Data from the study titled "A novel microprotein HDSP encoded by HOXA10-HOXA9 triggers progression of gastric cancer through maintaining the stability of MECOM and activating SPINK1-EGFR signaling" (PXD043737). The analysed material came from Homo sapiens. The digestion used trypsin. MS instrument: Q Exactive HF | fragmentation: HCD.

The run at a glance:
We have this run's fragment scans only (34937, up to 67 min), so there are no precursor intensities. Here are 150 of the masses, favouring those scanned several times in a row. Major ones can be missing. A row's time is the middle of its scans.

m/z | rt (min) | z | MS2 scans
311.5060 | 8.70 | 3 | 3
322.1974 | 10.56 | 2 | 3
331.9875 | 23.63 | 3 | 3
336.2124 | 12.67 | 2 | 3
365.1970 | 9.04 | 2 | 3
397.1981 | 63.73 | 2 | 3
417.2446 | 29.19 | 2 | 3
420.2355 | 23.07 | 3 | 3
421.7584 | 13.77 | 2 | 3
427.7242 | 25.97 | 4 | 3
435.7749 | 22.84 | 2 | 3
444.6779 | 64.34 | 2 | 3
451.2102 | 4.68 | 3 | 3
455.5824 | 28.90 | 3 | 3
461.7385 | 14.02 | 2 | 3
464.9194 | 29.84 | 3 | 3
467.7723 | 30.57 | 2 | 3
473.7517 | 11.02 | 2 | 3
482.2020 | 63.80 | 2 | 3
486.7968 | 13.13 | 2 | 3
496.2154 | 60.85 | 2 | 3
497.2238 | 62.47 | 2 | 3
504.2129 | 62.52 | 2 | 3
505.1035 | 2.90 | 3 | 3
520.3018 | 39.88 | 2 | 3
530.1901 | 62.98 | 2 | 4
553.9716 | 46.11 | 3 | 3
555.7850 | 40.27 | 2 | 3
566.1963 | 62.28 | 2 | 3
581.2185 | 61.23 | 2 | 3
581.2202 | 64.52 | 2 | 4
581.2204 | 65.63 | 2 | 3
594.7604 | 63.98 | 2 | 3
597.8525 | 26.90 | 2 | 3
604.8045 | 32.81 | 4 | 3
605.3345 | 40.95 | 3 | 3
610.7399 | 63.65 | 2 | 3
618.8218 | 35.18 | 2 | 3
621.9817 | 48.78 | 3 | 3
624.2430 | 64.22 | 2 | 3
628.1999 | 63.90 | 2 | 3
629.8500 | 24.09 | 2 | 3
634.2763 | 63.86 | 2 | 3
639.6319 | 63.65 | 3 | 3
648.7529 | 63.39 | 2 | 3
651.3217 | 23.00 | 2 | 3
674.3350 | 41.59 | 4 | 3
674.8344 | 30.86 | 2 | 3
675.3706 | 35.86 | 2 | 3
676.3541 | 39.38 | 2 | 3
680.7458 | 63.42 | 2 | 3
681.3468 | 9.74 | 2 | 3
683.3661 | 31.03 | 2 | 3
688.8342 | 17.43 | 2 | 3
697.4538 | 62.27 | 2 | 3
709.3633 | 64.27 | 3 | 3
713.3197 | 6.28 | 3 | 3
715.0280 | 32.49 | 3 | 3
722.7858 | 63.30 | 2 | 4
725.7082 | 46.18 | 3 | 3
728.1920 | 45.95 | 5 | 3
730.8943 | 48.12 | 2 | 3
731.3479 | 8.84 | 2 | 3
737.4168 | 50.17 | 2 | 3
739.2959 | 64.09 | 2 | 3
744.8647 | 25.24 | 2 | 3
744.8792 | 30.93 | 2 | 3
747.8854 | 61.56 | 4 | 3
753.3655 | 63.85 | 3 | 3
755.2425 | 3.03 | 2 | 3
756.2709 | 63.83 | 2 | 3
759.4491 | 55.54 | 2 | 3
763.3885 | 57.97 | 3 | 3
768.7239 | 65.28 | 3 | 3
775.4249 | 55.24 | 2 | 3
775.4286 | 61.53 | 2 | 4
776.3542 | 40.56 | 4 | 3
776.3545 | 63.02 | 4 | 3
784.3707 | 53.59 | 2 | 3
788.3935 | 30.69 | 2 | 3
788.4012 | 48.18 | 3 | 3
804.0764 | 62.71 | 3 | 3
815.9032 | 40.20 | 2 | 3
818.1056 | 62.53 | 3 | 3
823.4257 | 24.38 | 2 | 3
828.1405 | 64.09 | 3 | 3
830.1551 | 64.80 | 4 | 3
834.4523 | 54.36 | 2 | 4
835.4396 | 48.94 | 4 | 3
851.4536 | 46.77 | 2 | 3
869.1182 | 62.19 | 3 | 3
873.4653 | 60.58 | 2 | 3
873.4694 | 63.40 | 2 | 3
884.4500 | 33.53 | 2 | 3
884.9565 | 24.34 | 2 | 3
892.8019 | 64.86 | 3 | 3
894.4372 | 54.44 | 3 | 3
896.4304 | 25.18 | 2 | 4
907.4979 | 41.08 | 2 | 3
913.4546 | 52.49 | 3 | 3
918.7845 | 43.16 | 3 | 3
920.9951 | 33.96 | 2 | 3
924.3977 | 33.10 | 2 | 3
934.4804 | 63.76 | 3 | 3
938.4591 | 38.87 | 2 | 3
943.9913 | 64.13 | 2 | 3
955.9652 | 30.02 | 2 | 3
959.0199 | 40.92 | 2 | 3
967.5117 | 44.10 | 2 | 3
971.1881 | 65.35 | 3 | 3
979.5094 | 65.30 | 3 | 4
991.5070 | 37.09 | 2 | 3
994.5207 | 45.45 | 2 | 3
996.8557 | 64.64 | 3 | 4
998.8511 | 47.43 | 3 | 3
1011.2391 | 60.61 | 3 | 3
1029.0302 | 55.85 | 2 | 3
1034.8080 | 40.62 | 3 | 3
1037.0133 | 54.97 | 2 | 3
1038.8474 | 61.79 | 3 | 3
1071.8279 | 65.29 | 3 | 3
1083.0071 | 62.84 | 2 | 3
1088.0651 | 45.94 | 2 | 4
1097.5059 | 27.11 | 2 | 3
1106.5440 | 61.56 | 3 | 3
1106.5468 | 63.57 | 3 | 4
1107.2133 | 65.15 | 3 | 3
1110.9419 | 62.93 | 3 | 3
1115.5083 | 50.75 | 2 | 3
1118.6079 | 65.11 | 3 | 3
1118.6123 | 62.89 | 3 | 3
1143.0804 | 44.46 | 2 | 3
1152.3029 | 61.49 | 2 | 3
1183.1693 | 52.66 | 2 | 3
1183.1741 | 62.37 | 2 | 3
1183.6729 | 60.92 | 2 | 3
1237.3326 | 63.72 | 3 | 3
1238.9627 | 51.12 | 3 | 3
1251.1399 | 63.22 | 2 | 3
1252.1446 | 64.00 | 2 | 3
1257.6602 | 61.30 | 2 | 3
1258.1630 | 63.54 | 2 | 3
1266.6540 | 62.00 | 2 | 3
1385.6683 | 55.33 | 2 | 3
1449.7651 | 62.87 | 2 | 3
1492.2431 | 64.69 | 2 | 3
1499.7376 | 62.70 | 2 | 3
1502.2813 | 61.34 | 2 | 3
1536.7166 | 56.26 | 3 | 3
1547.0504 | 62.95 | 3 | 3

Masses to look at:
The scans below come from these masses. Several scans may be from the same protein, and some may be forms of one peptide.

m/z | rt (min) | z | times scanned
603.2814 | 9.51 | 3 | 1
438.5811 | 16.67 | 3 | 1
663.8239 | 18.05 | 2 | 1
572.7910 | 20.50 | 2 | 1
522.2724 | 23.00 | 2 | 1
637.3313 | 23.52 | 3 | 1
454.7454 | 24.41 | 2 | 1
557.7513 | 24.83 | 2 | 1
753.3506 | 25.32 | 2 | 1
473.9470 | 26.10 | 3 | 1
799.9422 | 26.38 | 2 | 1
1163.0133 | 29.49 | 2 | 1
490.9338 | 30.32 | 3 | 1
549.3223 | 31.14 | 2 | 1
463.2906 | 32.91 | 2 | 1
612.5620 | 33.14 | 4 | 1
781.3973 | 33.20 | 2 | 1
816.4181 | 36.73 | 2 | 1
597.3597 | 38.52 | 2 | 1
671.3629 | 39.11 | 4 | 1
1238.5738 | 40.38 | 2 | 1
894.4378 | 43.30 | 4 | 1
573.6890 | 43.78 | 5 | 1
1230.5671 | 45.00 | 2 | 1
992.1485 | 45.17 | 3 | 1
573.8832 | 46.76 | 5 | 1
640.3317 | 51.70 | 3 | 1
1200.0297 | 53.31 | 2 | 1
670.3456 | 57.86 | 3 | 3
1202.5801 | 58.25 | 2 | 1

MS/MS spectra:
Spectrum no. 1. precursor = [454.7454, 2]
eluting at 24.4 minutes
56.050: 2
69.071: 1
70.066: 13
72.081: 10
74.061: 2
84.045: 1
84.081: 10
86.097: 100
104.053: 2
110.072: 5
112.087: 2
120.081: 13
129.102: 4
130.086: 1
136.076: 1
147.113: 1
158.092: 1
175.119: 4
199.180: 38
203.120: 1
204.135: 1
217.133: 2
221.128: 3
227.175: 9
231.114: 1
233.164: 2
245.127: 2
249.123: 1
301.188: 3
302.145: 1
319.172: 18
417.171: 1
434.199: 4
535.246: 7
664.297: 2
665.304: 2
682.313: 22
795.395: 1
Best match: LIFTDGSR, very strong, 99%
Protein: Phosphoglucomutase-1 (PGM1, P36871)
Annotated peaks: 74.061 is T immonium, 86.097 is L/I immonium, 112.087 is R-17 immonium, 120.081 is F immonium, 158.092 is y1-17, 175.119 is y1, 199.180 is a2, 221.128 is internal FT-28, 227.175 is b2, 231.114 is internal FT-18, 245.127 is y2-17, 249.123 is internal FT, 302.145 is y3-17, 319.172 is y3, 417.171 is y4-17, 434.199 is y4, 535.246 is y5, 664.297 is y6-18, 682.313 is y6, 795.395 is y7

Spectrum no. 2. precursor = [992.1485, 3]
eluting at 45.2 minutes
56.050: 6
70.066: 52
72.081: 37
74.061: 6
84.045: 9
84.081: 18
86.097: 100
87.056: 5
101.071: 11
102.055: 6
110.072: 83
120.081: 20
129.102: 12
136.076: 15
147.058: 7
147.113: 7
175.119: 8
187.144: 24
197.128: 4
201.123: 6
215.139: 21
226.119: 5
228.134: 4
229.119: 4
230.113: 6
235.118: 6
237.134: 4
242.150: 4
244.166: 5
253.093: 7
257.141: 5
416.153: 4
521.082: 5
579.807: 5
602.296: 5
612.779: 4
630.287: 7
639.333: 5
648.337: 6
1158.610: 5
Best match: TLYDHVDEVTC[+71.0371]LAFHPTEQILASGSR at M+1, weak, 60%
Protein: Cleavage stimulation factor subunit 1 (CSTF1, Q05048), if the peptide is right
Annotated peaks: 70.066 is P immonium, 72.081 is V immonium, 74.061 is a1, 84.045 is E-18 immonium, 86.097 is L/I immonium, 101.071 is Q immonium, 102.055 is E immonium, 110.072 is H immonium, 120.081 is F immonium, 136.076 is Y immonium, 175.119 is y1, 187.144 is a2, 197.128 is b2-18, 201.123 is internal VT, 215.139 is b2, 229.119 is internal EV, 235.118 is internal HP, 237.134 is internal HV, 242.150 is internal QI, 253.093 is internal DH, 416.153 is internal YDH, 579.807 is y11(2+), 602.296 is a5, 630.287 is b5, 639.333 is y12-18(2+), 648.337 is y12(2+), 1158.610 is y11

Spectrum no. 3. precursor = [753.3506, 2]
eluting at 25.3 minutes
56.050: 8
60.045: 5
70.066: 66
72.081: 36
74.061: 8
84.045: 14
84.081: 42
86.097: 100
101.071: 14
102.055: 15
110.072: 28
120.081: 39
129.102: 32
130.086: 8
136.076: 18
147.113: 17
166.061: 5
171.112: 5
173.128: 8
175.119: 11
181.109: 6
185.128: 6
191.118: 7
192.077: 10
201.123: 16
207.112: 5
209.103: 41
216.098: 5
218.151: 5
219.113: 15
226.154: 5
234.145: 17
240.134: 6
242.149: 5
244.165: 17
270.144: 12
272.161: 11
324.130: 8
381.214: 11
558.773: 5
Best match: AHDGAEVC[+71.0371]SAIFSK, strong, 90%
Protein: Cleavage stimulation factor subunit 1 (CSTF1, Q05048)
Annotated peaks: 60.045 is S immonium, 72.081 is V immonium, 84.045 is E-18 immonium, 84.081 is K-17 immonium, 86.097 is L/I immonium, 102.055 is E immonium, 110.072 is H immonium, 120.081 is F immonium, 129.102 is y1-18, 130.086 is y1-17, 147.113 is y1, 181.109 is a2, 185.128 is internal AI, 209.103 is b2, 234.145 is y2, 272.161 is internal SAI, 324.130 is b3, 381.214 is y3

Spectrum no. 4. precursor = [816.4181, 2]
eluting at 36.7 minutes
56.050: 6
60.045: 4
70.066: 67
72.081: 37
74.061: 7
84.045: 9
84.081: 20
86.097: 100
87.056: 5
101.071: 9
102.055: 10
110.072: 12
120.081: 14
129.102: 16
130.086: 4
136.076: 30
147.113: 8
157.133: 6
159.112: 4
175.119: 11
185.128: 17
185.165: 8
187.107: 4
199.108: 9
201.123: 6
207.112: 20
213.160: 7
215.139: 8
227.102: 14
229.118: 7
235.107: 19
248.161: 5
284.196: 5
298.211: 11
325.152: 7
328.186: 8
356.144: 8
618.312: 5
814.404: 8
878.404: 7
Best match: no reliable match

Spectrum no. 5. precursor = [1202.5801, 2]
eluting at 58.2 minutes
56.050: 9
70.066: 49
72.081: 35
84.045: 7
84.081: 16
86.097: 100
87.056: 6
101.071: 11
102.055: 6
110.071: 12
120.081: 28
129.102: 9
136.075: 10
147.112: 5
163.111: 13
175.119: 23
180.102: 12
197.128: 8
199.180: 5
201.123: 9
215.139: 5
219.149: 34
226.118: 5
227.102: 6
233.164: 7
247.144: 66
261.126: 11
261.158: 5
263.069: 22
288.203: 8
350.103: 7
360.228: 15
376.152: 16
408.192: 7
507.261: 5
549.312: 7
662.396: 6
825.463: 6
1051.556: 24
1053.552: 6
Best match: VFIM[+15.9949]DSC[+71.0371]DELIPEYLNFIR, very strong, 99%
Protein: Heat shock protein HSP 90-beta (HSP90AB1, P08238)
Annotated peaks: 70.066 is P immonium, 72.081 is V immonium, 84.045 is E-18 immonium, 86.097 is L/I immonium, 87.056 is N immonium, 102.055 is E immonium, 120.081 is F immonium, 136.075 is Y immonium, 175.119 is y1, 219.149 is a2, 227.102 is internal PE, 233.164 is internal FI-28, 247.144 is b2, 261.126 is internal IM[+15.9949], 261.158 is internal FI, 263.069 is internal M[+15.9949]D, 288.203 is y2, 350.103 is internal M[+15.9949]DS, 360.228 is b3, 376.152 is internal IM[+15.9949]D, 408.192 is internal FIM[+15.9949], 507.261 is b4, 549.312 is y4, 662.396 is y5, 825.463 is y6, 1051.556 is y8

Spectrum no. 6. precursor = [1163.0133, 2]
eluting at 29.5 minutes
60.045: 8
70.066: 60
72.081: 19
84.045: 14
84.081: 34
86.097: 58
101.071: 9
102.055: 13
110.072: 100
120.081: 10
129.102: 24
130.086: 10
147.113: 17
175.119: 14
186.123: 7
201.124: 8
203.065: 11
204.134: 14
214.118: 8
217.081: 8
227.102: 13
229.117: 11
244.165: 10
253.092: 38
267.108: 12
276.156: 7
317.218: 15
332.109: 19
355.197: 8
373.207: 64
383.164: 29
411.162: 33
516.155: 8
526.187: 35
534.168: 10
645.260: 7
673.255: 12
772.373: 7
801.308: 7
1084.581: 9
Best match: SGEHDFGAAFDGDGDRNM[+15.9949]ILGK, strong, 90%
Protein: Phosphoglucomutase-1 (PGM1, P36871)
Annotated peaks: 60.045 is a1, 84.045 is E-18 immonium, 84.081 is K-17 immonium, 86.097 is L/I immonium, 102.055 is E immonium, 110.072 is H immonium, 120.081 is F immonium, 129.102 is y1-18, 130.086 is y1-17, 147.113 is y1, 186.123 is y2-18, 204.134 is y2, 317.218 is y3, 383.164 is a4, 411.162 is b4, 526.187 is b5, 645.260 is a6, 673.255 is b6, 801.308 is b8

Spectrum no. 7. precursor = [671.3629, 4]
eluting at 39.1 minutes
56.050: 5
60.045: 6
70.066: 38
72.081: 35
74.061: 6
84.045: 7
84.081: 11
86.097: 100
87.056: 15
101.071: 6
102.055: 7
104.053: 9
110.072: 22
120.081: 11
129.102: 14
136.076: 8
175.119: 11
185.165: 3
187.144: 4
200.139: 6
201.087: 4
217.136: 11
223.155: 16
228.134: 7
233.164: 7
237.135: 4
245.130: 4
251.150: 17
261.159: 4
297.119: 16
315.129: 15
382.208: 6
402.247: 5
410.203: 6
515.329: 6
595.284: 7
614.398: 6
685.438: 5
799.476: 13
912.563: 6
Best match: HLFLTSKPM[+15.9949]VYLVNLSEKDYIR, weak, 60%
Protein: Obg-like ATPase 1 (OLA1, Q9NTK5), if the peptide is right
Annotated peaks: 60.045 is S immonium, 70.066 is P immonium, 72.081 is V immonium, 74.061 is T immonium, 84.045 is E-18 immonium, 84.081 is K-17 immonium, 86.097 is L/I immonium, 87.056 is N immonium, 102.055 is E immonium, 104.053 is M immonium, 110.072 is H immonium, 120.081 is F immonium, 136.076 is Y immonium, 175.119 is y1, 200.139 is internal NL-28, 223.155 is a2, 228.134 is internal NL, 233.164 is internal LF-28, 251.150 is b2, 261.159 is internal LF

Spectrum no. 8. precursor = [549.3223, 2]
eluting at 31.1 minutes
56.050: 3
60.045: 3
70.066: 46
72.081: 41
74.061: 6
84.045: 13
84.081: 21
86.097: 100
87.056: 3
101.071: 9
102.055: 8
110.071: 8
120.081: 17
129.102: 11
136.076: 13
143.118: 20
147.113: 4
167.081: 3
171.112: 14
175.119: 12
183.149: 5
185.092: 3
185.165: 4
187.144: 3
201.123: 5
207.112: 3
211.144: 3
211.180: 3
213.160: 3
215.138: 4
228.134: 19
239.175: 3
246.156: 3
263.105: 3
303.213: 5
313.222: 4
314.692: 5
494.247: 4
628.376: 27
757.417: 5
Best match: GLGLEPTALAR, very strong, 99%
Protein: Immunity-related GTPase family Q protein (IRGQ, Q8WZA9)
Annotated peaks: 70.066 is P immonium, 74.061 is T immonium, 84.045 is E-18 immonium, 86.097 is L/I immonium, 102.055 is E immonium, 143.118 is a2, 171.112 is b2, 175.119 is y1, 228.134 is b3, 246.156 is y2, 314.692 is y6(2+), 628.376 is y6, 757.417 is y7

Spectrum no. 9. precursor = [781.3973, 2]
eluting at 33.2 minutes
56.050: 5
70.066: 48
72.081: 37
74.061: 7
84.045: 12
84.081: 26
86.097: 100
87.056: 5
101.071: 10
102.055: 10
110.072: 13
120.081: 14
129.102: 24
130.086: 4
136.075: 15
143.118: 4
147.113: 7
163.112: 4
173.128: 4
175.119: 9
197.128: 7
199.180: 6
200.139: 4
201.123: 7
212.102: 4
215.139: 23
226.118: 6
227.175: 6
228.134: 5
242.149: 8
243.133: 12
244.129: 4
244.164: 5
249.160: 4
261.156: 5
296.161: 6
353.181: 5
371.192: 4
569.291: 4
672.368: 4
Best match: ELAGIVC[+71.0371]TLNSENK, strong, 90%
Protein: THUMP domain-containing protein 1 (THUMPD1, Q9NXG2)
Annotated peaks: 72.081 is V immonium, 74.061 is T immonium, 84.045 is E-18 immonium, 84.081 is K-17 immonium, 86.097 is L/I immonium, 87.056 is N immonium, 102.055 is a1, 129.102 is y1-18, 130.086 is y1-17, 147.113 is y1, 200.139 is internal LN-28, 215.139 is a2, 228.134 is internal LN, 242.149 is internal LAG, 243.133 is b2, 244.129 is y2-17, 261.156 is y2, 296.161 is b3-18, 353.181 is b4-18, 371.192 is b4

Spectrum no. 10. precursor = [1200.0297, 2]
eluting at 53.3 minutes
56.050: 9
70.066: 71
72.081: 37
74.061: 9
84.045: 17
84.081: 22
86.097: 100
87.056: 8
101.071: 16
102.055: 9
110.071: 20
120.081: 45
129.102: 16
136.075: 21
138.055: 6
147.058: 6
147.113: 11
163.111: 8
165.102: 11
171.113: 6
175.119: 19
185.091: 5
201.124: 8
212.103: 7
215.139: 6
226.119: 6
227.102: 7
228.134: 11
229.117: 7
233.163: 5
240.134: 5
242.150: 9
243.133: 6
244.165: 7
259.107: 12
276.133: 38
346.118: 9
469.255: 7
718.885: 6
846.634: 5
Best match: FQYEC[+71.0371]GNYSGAAEYLYFFR, weak, 60%
Protein: Eukaryotic translation initiation factor 3 subunit E (EIF3E, P60228), if the peptide is right
Annotated peaks: 84.045 is E-18 immonium, 86.097 is L/I immonium, 87.056 is N immonium, 101.071 is Q immonium, 102.055 is E immonium, 120.081 is F immonium, 136.075 is Y immonium, 175.119 is y1, 259.107 is b2-17, 276.133 is b2, 346.118 is internal C[+71.0371]GN, 469.255 is y3

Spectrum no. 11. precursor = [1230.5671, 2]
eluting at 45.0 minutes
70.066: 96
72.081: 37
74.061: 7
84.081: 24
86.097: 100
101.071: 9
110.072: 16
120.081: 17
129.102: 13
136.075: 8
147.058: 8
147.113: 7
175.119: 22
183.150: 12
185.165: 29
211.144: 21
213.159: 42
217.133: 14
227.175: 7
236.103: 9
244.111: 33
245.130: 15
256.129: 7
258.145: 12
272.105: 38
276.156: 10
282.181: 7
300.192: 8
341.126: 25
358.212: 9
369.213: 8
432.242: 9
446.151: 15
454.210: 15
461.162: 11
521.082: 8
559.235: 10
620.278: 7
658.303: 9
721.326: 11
Best match: LVSSPC[+71.0371]C[+71.0371]IVTSTYGWTANMER, strong, 90%
Protein: Heat shock protein HSP 90-beta (HSP90AB1, P08238)
Annotated peaks: 70.066 is P immonium, 72.081 is V immonium, 74.061 is T immonium, 86.097 is L/I immonium, 136.075 is Y immonium, 175.119 is y1, 185.165 is a2, 213.159 is b2, 244.111 is internal PC[+71.0371]-28, 272.105 is internal PC[+71.0371], 282.181 is b3-18, 300.192 is b3, 369.213 is b4-18, 446.151 is internal PC[+71.0371]C[+71.0371], 559.235 is internal PC[+71.0371]C[+71.0371]I, 620.278 is y5, 658.303 is y11(2+), 721.326 is y6

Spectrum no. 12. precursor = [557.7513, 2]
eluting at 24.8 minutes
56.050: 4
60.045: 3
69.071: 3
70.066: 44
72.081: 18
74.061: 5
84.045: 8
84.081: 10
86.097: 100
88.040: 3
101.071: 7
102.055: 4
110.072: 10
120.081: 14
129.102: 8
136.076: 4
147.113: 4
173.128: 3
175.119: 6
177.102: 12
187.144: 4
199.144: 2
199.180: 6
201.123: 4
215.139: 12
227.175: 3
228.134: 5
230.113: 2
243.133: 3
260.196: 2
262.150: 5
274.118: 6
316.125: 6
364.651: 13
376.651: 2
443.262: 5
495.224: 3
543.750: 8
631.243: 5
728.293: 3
Best match: SASATSSSSSSR, weak, 60%
Protein: Cyclin-dependent kinase 13 (CDK13, Q14004), if the peptide is right
Annotated peaks: 60.045 is a1, 74.061 is T immonium, 175.119 is y1, 262.150 is y2

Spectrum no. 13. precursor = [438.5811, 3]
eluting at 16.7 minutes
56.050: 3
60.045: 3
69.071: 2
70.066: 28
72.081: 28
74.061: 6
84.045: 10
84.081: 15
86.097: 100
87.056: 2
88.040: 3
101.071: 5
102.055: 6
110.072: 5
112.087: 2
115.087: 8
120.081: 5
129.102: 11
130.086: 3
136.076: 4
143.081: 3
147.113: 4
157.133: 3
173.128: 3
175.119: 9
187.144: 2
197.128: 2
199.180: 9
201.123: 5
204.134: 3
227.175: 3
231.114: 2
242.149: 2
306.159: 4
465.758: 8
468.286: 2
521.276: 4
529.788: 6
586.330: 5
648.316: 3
Best match: AALQSQAEALRR, strong, 90%
Protein: Immunity-related GTPase family Q protein (IRGQ, Q8WZA9)
Annotated peaks: 60.045 is S immonium, 84.045 is E-18 immonium, 86.097 is L/I immonium, 101.071 is Q immonium, 102.055 is E immonium, 112.087 is R-17 immonium, 115.087 is a2, 143.081 is b2, 175.119 is y1, 242.149 is internal LQ, 465.758 is y8(2+), 521.276 is y9-17(2+), 529.788 is y9(2+), 586.330 is y10(2+)

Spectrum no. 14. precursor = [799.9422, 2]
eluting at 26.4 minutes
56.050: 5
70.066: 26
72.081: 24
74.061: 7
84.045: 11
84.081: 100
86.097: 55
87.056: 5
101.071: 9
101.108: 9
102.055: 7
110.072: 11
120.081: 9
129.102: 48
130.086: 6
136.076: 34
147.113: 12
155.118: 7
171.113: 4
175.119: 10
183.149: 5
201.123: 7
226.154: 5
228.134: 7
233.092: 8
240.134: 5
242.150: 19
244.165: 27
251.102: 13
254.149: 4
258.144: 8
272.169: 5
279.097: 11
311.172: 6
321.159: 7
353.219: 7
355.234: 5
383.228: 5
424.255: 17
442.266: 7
Best match: no reliable match

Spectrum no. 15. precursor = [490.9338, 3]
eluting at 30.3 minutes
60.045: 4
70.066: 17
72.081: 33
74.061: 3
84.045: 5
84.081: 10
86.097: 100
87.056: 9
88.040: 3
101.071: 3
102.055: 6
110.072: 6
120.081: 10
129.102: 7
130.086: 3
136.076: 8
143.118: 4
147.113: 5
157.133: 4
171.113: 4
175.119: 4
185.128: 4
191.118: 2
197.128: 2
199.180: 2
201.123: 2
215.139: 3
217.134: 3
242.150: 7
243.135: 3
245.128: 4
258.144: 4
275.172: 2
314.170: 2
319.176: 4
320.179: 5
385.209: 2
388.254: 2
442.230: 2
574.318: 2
Best match: VAAIEALNDGELQK, strong, 90%
Protein: Hsc70-interacting protein (ST13, P50502) (or a close relative)
Annotated peaks: 72.081 is V immonium, 74.061 is y1(2+), 84.045 is E-18 immonium, 84.081 is K-17 immonium, 86.097 is L/I immonium, 87.056 is N immonium, 88.040 is D immonium, 101.071 is Q immonium, 102.055 is E immonium, 129.102 is y1-18, 130.086 is y1-17, 143.118 is a2, 147.113 is y1, 157.133 is internal AI-28, 171.113 is b2, 185.128 is internal AI, 215.139 is internal IE-28, 242.150 is b3, 243.135 is internal IE, 258.144 is y2-17, 275.172 is y2, 314.170 is internal AIE, 385.209 is internal AAIE, 388.254 is y3, 574.318 is y5

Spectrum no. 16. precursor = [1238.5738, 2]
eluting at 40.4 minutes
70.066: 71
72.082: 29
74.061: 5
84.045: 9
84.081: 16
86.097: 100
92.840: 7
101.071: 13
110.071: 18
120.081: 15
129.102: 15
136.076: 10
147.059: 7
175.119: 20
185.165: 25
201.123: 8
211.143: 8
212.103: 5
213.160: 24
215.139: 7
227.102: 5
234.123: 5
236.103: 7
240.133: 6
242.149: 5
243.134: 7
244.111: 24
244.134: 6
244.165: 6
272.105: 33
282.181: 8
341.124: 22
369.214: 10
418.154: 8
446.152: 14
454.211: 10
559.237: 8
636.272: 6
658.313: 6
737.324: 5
Compared with scan 11, the neutral mass is about 16.01 Da heavier. Shared peaks include scan 11's b2 and y1. Moved by the same mass: that scan's y6 to 737.324.
Best match: LVSSPC[+71.0371]C[+71.0371]IVTSTYGWTANM[+15.9949]ER, strong, 90%
Protein: Heat shock protein HSP 90-beta (HSP90AB1, P08238)
Annotated peaks: 70.066 is P immonium, 72.082 is V immonium, 74.061 is T immonium, 84.045 is E-18 immonium, 86.097 is L/I immonium, 136.076 is Y immonium, 175.119 is y1, 185.165 is a2, 201.123 is internal VT, 213.160 is b2, 244.111 is internal PC[+71.0371]-28, 272.105 is internal PC[+71.0371], 282.181 is b3-18, 369.214 is b4-18, 446.152 is internal PC[+71.0371]C[+71.0371], 559.237 is internal PC[+71.0371]C[+71.0371]I, 636.272 is y5, 658.313 is b6, 737.324 is y6

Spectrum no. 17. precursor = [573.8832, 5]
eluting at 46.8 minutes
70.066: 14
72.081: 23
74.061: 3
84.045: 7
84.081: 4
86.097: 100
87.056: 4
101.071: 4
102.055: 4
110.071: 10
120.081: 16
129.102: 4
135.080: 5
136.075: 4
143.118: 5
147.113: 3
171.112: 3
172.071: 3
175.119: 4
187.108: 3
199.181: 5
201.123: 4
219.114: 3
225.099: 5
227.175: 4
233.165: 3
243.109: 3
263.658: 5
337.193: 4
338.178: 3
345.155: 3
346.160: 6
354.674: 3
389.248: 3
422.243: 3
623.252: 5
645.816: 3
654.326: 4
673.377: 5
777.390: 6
Best match: GAHN[+0.9840]GQGLGNAFLSHISAC[+71.0371]DGIFHLTR, moderate, 80%
Protein: Obg-like ATPase 1 (OLA1, Q9NTK5), if the peptide is right
Annotated peaks: 74.061 is T immonium, 84.045 is Q-17 immonium, 86.097 is L/I immonium, 87.056 is N immonium, 101.071 is a2, 110.071 is H immonium, 120.081 is F immonium, 143.118 is internal GL-28, 171.112 is internal GL, 172.071 is internal GN, 175.119 is y1, 201.123 is internal LS, 219.114 is internal AF, 225.099 is internal SH, 243.109 is internal GQG, 263.658 is y4(2+), 337.193 is y5(2+), 389.248 is y3, 422.243 is y7(2+), 623.252 is b7, 645.816 is y11(2+), 673.377 is y5

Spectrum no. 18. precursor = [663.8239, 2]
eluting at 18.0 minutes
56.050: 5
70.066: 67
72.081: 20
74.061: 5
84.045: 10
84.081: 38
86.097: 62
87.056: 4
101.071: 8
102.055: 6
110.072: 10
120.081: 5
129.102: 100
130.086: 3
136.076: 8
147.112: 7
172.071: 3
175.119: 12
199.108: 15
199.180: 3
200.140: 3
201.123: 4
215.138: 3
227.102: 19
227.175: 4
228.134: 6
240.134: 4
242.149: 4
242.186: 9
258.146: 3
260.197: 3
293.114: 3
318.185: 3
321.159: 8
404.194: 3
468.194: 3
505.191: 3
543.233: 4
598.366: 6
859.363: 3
Best match: LKPEYDIM[+15.9949]C[+71.0371]K, very strong, 99%
Protein: Obg-like ATPase 1 (OLA1, Q9NTK5)
Annotated peaks: 70.066 is P immonium, 84.045 is E-18 immonium, 84.081 is K-17 immonium, 86.097 is L/I immonium, 102.055 is E immonium, 129.102 is y1-18, 130.086 is y1-17, 136.076 is Y immonium, 147.112 is y1, 242.186 is b2, 321.159 is y2, 404.194 is y3-64, 468.194 is y3, 505.191 is internal PEYD, 543.233 is y8(2+), 859.363 is y6

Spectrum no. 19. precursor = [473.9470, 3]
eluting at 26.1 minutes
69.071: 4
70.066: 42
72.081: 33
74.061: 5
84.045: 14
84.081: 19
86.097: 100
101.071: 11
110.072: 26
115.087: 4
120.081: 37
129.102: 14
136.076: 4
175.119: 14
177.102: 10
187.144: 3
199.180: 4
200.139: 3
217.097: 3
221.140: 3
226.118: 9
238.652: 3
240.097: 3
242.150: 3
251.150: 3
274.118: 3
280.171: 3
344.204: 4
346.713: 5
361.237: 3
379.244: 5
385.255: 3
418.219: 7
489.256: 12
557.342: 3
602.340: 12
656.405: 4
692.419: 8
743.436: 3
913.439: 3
Best match: KIHPQTIIAGWR, very strong, 99%
Protein: T-complex protein 1 subunit beta (CCT2, P78371)
Annotated peaks: 70.066 is P immonium, 74.061 is T immonium, 84.045 is Q-17 immonium, 84.081 is K-17 immonium, 86.097 is L/I immonium, 101.071 is Q immonium, 110.072 is H immonium, 175.119 is y1, 226.118 is internal PQ, 238.652 is b4(2+), 242.150 is internal IAG, 251.150 is internal IH, 361.237 is b3-18, 379.244 is b3, 418.219 is y3, 489.256 is y4, 602.340 is y5

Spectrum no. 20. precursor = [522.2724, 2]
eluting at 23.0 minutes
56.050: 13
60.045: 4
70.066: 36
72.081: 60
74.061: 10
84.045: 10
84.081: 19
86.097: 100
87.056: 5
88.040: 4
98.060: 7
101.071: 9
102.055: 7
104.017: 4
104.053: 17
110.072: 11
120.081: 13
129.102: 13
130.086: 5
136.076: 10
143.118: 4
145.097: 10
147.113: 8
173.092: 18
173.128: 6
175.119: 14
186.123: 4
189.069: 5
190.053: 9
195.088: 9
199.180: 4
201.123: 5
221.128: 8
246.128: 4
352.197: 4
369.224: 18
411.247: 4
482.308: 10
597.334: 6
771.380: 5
Best match: TAVC[+71.0371]DIPPR at M+1, strong, 90%
Protein: Tubulin beta chain (TUBB, P07437) (or a close relative)
Annotated peaks: 70.066 is P immonium, 72.081 is V immonium, 74.061 is a1, 86.097 is L/I immonium, 88.040 is D immonium, 145.097 is a2, 173.092 is b2, 175.119 is y1, 352.197 is y3-17, 369.224 is y3, 482.308 is y4, 597.334 is y5

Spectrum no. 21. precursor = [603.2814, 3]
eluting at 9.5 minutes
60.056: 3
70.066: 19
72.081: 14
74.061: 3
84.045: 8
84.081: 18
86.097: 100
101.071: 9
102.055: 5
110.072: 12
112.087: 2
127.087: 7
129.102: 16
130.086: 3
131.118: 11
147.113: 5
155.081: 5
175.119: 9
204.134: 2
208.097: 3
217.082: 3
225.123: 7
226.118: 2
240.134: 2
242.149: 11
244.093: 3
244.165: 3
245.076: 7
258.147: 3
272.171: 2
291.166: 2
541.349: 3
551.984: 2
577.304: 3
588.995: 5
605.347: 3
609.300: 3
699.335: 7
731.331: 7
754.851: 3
Best match: not identified

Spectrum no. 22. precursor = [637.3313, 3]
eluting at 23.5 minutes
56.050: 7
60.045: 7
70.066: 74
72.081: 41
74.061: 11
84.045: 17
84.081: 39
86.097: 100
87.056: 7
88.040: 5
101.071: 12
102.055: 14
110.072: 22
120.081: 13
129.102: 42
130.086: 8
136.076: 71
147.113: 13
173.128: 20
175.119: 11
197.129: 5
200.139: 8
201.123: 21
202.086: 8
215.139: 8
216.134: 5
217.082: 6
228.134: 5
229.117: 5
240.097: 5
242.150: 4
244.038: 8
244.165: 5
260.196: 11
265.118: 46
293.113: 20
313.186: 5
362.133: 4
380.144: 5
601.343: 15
Best match: YESLTDPSKLDSGKELK, strong, 90%
Protein: Heat shock protein HSP 90-beta (HSP90AB1, P08238) (or a close relative)
Annotated peaks: 60.045 is S immonium, 70.066 is P immonium, 74.061 is y1(2+), 84.045 is E-18 immonium, 84.081 is K-17 immonium, 86.097 is L/I immonium, 88.040 is D immonium, 102.055 is E immonium, 129.102 is y1-18, 130.086 is y1-17, 136.076 is Y immonium, 147.113 is y1, 173.128 is internal SL-28, 197.129 is internal LT-18, 201.123 is internal SL, 215.139 is internal LT, 216.134 is internal SK, 217.082 is internal ES, 229.117 is internal LD, 260.196 is y2, 265.118 is a2, 293.113 is b2, 313.186 is internal PSK, 362.133 is b3-18, 380.144 is b3, 601.343 is y11(2+)

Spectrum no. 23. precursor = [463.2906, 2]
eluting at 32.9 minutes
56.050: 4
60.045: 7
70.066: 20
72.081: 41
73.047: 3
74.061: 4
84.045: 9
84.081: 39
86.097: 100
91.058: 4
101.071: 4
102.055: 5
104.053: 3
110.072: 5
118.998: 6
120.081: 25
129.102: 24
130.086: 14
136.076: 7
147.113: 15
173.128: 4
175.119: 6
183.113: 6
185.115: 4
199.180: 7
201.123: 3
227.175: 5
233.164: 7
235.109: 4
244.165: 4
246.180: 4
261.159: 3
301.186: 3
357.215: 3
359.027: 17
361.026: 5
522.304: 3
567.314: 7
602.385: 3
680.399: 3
Best match: [-17.0265]-QVLKDLVK, weak, 50%
Protein: Eukaryotic translation initiation factor 3 subunit E (EIF3E, P60228), if the peptide is right
Annotated peaks: 72.081 is V immonium, 84.045 is a1, 84.081 is K-17 immonium, 86.097 is L/I immonium, 101.071 is Q immonium, 129.102 is y1-18, 130.086 is y1-17, 147.113 is y1, 183.113 is a2, 246.180 is y2, 357.215 is internal LKD, 567.314 is b5, 602.385 is y5, 680.399 is b6

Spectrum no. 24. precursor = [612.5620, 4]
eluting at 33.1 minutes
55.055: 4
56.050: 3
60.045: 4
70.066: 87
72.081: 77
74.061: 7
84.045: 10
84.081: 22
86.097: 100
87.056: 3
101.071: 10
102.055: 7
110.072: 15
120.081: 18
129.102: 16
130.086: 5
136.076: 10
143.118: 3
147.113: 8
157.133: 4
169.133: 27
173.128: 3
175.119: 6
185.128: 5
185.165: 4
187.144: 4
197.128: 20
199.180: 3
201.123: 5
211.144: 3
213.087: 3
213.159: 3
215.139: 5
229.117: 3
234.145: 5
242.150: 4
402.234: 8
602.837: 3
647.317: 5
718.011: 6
Best match: VPVPDERFDFLC[+71.0371]QYHKPASK, strong, 90%
Protein: Obg-like ATPase 1 (OLA1, Q9NTK5)
Annotated peaks: 60.045 is S immonium, 70.066 is P immonium, 72.081 is V immonium, 74.061 is y1(2+), 84.045 is E-18 immonium, 84.081 is K-17 immonium, 86.097 is L/I immonium, 101.071 is Q immonium, 102.055 is E immonium, 110.072 is H immonium, 120.081 is F immonium, 129.102 is y1-18, 130.086 is y1-17, 136.076 is Y immonium, 147.113 is y1, 169.133 is a2, 197.128 is b2, 213.087 is internal PD, 234.145 is y2, 402.234 is y4, 647.317 is y15(3+), 718.011 is y17(3+)

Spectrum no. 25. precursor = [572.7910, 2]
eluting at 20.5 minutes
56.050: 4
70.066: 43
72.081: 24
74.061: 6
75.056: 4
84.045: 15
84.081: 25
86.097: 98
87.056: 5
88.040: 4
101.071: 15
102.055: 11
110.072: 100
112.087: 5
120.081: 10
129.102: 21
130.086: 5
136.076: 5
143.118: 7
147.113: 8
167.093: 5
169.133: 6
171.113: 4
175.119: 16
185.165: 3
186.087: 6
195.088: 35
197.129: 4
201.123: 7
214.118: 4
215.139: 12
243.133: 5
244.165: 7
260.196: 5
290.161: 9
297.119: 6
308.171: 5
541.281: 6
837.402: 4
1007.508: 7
Best match: HGINC[+71.0371]FINR, very strong, 99%
Protein: T-complex protein 1 subunit beta (CCT2, P78371)
Annotated peaks: 86.097 is L/I immonium, 87.056 is N immonium, 110.072 is H immonium, 112.087 is R-17 immonium, 120.081 is F immonium, 143.118 is internal GI-28, 167.093 is a2, 171.113 is internal GI, 175.119 is y1, 195.088 is b2, 290.161 is b3-18, 308.171 is b3, 837.402 is y6, 1007.508 is y8

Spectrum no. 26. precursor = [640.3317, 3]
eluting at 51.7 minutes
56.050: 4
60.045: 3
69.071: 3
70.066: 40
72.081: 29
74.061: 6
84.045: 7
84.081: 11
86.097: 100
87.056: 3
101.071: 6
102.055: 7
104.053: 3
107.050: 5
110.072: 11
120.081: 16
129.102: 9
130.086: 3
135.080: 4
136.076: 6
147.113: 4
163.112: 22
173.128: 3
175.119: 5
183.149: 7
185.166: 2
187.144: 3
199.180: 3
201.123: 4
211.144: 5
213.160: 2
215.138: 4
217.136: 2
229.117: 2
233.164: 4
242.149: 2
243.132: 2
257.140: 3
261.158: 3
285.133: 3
Best match: EM[+15.9949]IFEVLAPLAENDAIK, very weak, 35%
Protein: Rap1 GTPase-GDP dissociation stimulator 1 (RAP1GDS1, P52306), if the peptide is right
Annotated peaks: 70.066 is P immonium, 72.081 is V immonium, 74.061 is y1(2+), 84.045 is E-18 immonium, 84.081 is K-17 immonium, 86.097 is L/I immonium, 87.056 is N immonium, 102.055 is a1, 104.053 is M immonium, 120.081 is F immonium, 129.102 is y1-18, 130.086 is y1-17, 147.113 is y1, 183.149 is internal PL-28, 185.166 is internal VL-28, 201.123 is internal EV-28, 211.144 is internal PL, 213.160 is internal VL, 229.117 is internal EV, 233.164 is internal IF-28, 261.158 is internal IF

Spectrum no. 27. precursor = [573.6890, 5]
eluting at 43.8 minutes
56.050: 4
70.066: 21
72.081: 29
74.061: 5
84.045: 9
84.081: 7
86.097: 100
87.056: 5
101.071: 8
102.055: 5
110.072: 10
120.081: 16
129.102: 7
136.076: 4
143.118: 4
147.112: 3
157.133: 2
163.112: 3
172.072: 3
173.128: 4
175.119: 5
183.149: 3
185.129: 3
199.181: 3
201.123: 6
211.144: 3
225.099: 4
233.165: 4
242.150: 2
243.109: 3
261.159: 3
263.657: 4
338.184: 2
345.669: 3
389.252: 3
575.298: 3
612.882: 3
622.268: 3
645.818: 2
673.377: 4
Best match: GAHNGQGLGNAFLSHISAC[+71.0371]DGIFHLTR, weak, 60%
Protein: Obg-like ATPase 1 (OLA1, Q9NTK5), if the peptide is right
Annotated peaks: 74.061 is T immonium, 84.045 is Q-17 immonium, 86.097 is L/I immonium, 87.056 is N immonium, 101.071 is a2, 110.072 is H immonium, 120.081 is F immonium, 172.072 is internal NG, 173.128 is internal LS-28, 175.119 is y1, 201.123 is internal LS, 225.099 is internal SH, 233.165 is internal FL-28, 243.109 is internal GQG, 261.159 is internal FL, 263.657 is y4(2+), 338.184 is internal LSH, 389.252 is y3, 622.268 is b7, 645.818 is y11(2+), 673.377 is y5

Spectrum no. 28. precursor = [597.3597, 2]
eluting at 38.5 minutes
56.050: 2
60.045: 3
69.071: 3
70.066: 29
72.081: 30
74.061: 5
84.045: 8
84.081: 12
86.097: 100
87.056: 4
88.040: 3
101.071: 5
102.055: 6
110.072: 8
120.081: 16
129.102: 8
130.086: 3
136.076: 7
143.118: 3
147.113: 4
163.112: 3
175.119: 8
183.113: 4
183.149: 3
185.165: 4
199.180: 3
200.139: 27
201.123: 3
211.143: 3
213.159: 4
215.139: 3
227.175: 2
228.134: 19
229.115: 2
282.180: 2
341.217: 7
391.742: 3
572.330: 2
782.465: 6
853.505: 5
Best match: NLIAPIFLHR, very strong, 99%
Protein: Polycomb protein SUZ12 (SUZ12, Q15022)
Annotated peaks: 70.066 is P immonium, 86.097 is L/I immonium, 87.056 is a1, 110.072 is H immonium, 120.081 is F immonium, 175.119 is y1, 183.149 is internal PI-28, 199.180 is internal LI-28, 200.139 is a2, 211.143 is internal PI, 227.175 is internal LI, 228.134 is b2, 282.180 is internal IAP, 341.217 is b3, 391.742 is y6(2+), 572.330 is y4, 782.465 is y6, 853.505 is y7

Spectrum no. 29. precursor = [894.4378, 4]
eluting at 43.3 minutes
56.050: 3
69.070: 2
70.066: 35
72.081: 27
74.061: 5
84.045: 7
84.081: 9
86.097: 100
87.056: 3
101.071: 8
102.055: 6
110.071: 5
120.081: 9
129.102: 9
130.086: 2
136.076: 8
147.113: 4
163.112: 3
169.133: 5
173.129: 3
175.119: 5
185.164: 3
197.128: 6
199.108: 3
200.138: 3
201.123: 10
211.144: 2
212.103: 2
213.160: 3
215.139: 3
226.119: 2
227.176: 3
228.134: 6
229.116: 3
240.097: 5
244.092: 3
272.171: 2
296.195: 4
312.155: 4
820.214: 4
Best match: unassigned

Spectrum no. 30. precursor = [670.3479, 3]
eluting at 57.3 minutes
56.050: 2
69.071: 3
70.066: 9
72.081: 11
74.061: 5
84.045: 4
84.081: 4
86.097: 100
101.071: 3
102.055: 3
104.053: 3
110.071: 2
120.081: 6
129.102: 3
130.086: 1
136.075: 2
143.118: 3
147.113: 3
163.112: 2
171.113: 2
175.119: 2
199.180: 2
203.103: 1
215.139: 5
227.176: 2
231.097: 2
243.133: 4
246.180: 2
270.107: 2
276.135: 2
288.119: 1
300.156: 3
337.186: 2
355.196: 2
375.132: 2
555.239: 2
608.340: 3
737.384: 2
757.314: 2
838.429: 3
Best match: EGTIGDMAILGITESFQVK, strong, 90%
Protein: T-complex protein 1 subunit beta (CCT2, P78371)
Annotated peaks: 72.081 is V immonium, 74.061 is y1(2+), 84.045 is E-18 immonium, 84.081 is K-17 immonium, 86.097 is L/I immonium, 101.071 is Q immonium, 102.055 is a1, 104.053 is M immonium, 120.081 is F immonium, 129.102 is y1-18, 130.086 is y1-17, 143.118 is internal IG-28, 147.113 is y1, 171.113 is internal IG, 199.180 is internal IL-28, 203.103 is internal TE-28, 215.139 is internal TI, 227.176 is internal IL, 231.097 is internal TE, 246.180 is y2, 270.107 is b3-18, 276.135 is internal FQ, 288.119 is b3, 375.132 is internal GDMA, 555.239 is b6-18, 608.340 is y5, 737.384 is y6, 757.314 is b8-18, 838.429 is y7

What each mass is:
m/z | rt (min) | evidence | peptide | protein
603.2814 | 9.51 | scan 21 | unknown | -
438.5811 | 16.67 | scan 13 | AALQSQAEALRR | IRGQ
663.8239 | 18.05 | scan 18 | LKPEYDIM[+15.9949]C[+71.0371]K | OLA1
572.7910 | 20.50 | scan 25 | HGINC[+71.0371]FINR | CCT2
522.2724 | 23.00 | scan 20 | TAVC[+71.0371]DIPPR at M+1 | TUBB (or a close relative)
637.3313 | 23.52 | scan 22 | YESLTDPSKLDSGKELK | HSP90AB1 (or a close relative)
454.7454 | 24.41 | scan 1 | LIFTDGSR | PGM1
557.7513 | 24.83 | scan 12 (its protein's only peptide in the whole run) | SASATSSSSSSR (uncertain) | CDK13, if the peptide is right (rests on one peptide)
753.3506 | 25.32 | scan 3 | AHDGAEVC[+71.0371]SAIFSK | CSTF1
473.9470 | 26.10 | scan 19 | KIHPQTIIAGWR | CCT2
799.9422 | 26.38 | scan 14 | unknown | -
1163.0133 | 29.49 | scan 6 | SGEHDFGAAFDGDGDRNM[+15.9949]ILGK | PGM1
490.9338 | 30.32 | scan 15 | VAAIEALNDGELQK | ST13 (or a close relative)
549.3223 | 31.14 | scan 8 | GLGLEPTALAR | IRGQ
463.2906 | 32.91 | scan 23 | [-17.0265]-QVLKDLVK (uncertain) | EIF3E, if the peptide is right
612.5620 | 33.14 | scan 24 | VPVPDERFDFLC[+71.0371]QYHKPASK | OLA1
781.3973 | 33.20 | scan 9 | ELAGIVC[+71.0371]TLNSENK | THUMPD1
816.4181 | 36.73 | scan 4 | unknown | -
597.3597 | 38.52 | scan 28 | NLIAPIFLHR | SUZ12
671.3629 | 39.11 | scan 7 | HLFLTSKPM[+15.9949]VYLVNLSEKDYIR (uncertain) | OLA1, if the peptide is right
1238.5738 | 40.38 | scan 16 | LVSSPC[+71.0371]C[+71.0371]IVTSTYGWTANM[+15.9949]ER | HSP90AB1
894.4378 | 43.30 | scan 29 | unknown | -
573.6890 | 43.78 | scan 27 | GAHNGQGLGNAFLSHISAC[+71.0371]DGIFHLTR (uncertain) | OLA1, if the peptide is right
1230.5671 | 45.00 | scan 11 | LVSSPC[+71.0371]C[+71.0371]IVTSTYGWTANMER | HSP90AB1
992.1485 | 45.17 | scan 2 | TLYDHVDEVTC[+71.0371]LAFHPTEQILASGSR at M+1 (uncertain) | CSTF1, if the peptide is right
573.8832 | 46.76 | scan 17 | GAHN[+0.9840]GQGLGNAFLSHISAC[+71.0371]DGIFHLTR (uncertain) | OLA1, if the peptide is right
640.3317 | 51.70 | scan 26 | EM[+15.9949]IFEVLAPLAENDAIK (only a guess) | RAP1GDS1, if the peptide is right
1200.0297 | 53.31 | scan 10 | FQYEC[+71.0371]GNYSGAAEYLYFFR (uncertain) | EIF3E, if the peptide is right
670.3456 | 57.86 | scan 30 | EGTIGDMAILGITESFQVK | CCT2
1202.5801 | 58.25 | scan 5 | VFIM[+15.9949]DSC[+71.0371]DELIPEYLNFIR | HSP90AB1

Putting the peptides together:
- Scans 1 and 6: 2 peptides of Phosphoglucomutase-1 (PGM1, P36871). These scans cover residues 278-299 and 492-499 of its 562 residues.
- Scans 5, 11, 16 and 22: 3 peptides of Heat shock protein HSP 90-beta (HSP90AB1, P08238). These scans cover residues 56-72, 360-378 and 584-604 of its 724 residues. 1 of the peptides could also come from a close relative.
- Scans 8 and 13: 2 peptides of Immunity-related GTPase family Q protein (IRGQ, Q8WZA9). These scans cover residues 166-177 and 519-529 of its 623 residues.
- Scans 18 and 24: 2 peptides of Obg-like ATPase 1 (OLA1, Q9NTK5). These scans cover residues 64-83 and 179-188 of its 396 residues. Scans 7, 17 and 27 may belong here too.
- Scans 19, 25 and 30: 3 peptides of T-complex protein 1 subunit beta (CCT2, P78371). These scans cover residues 120-131, 285-293 and 482-500 of its 535 residues.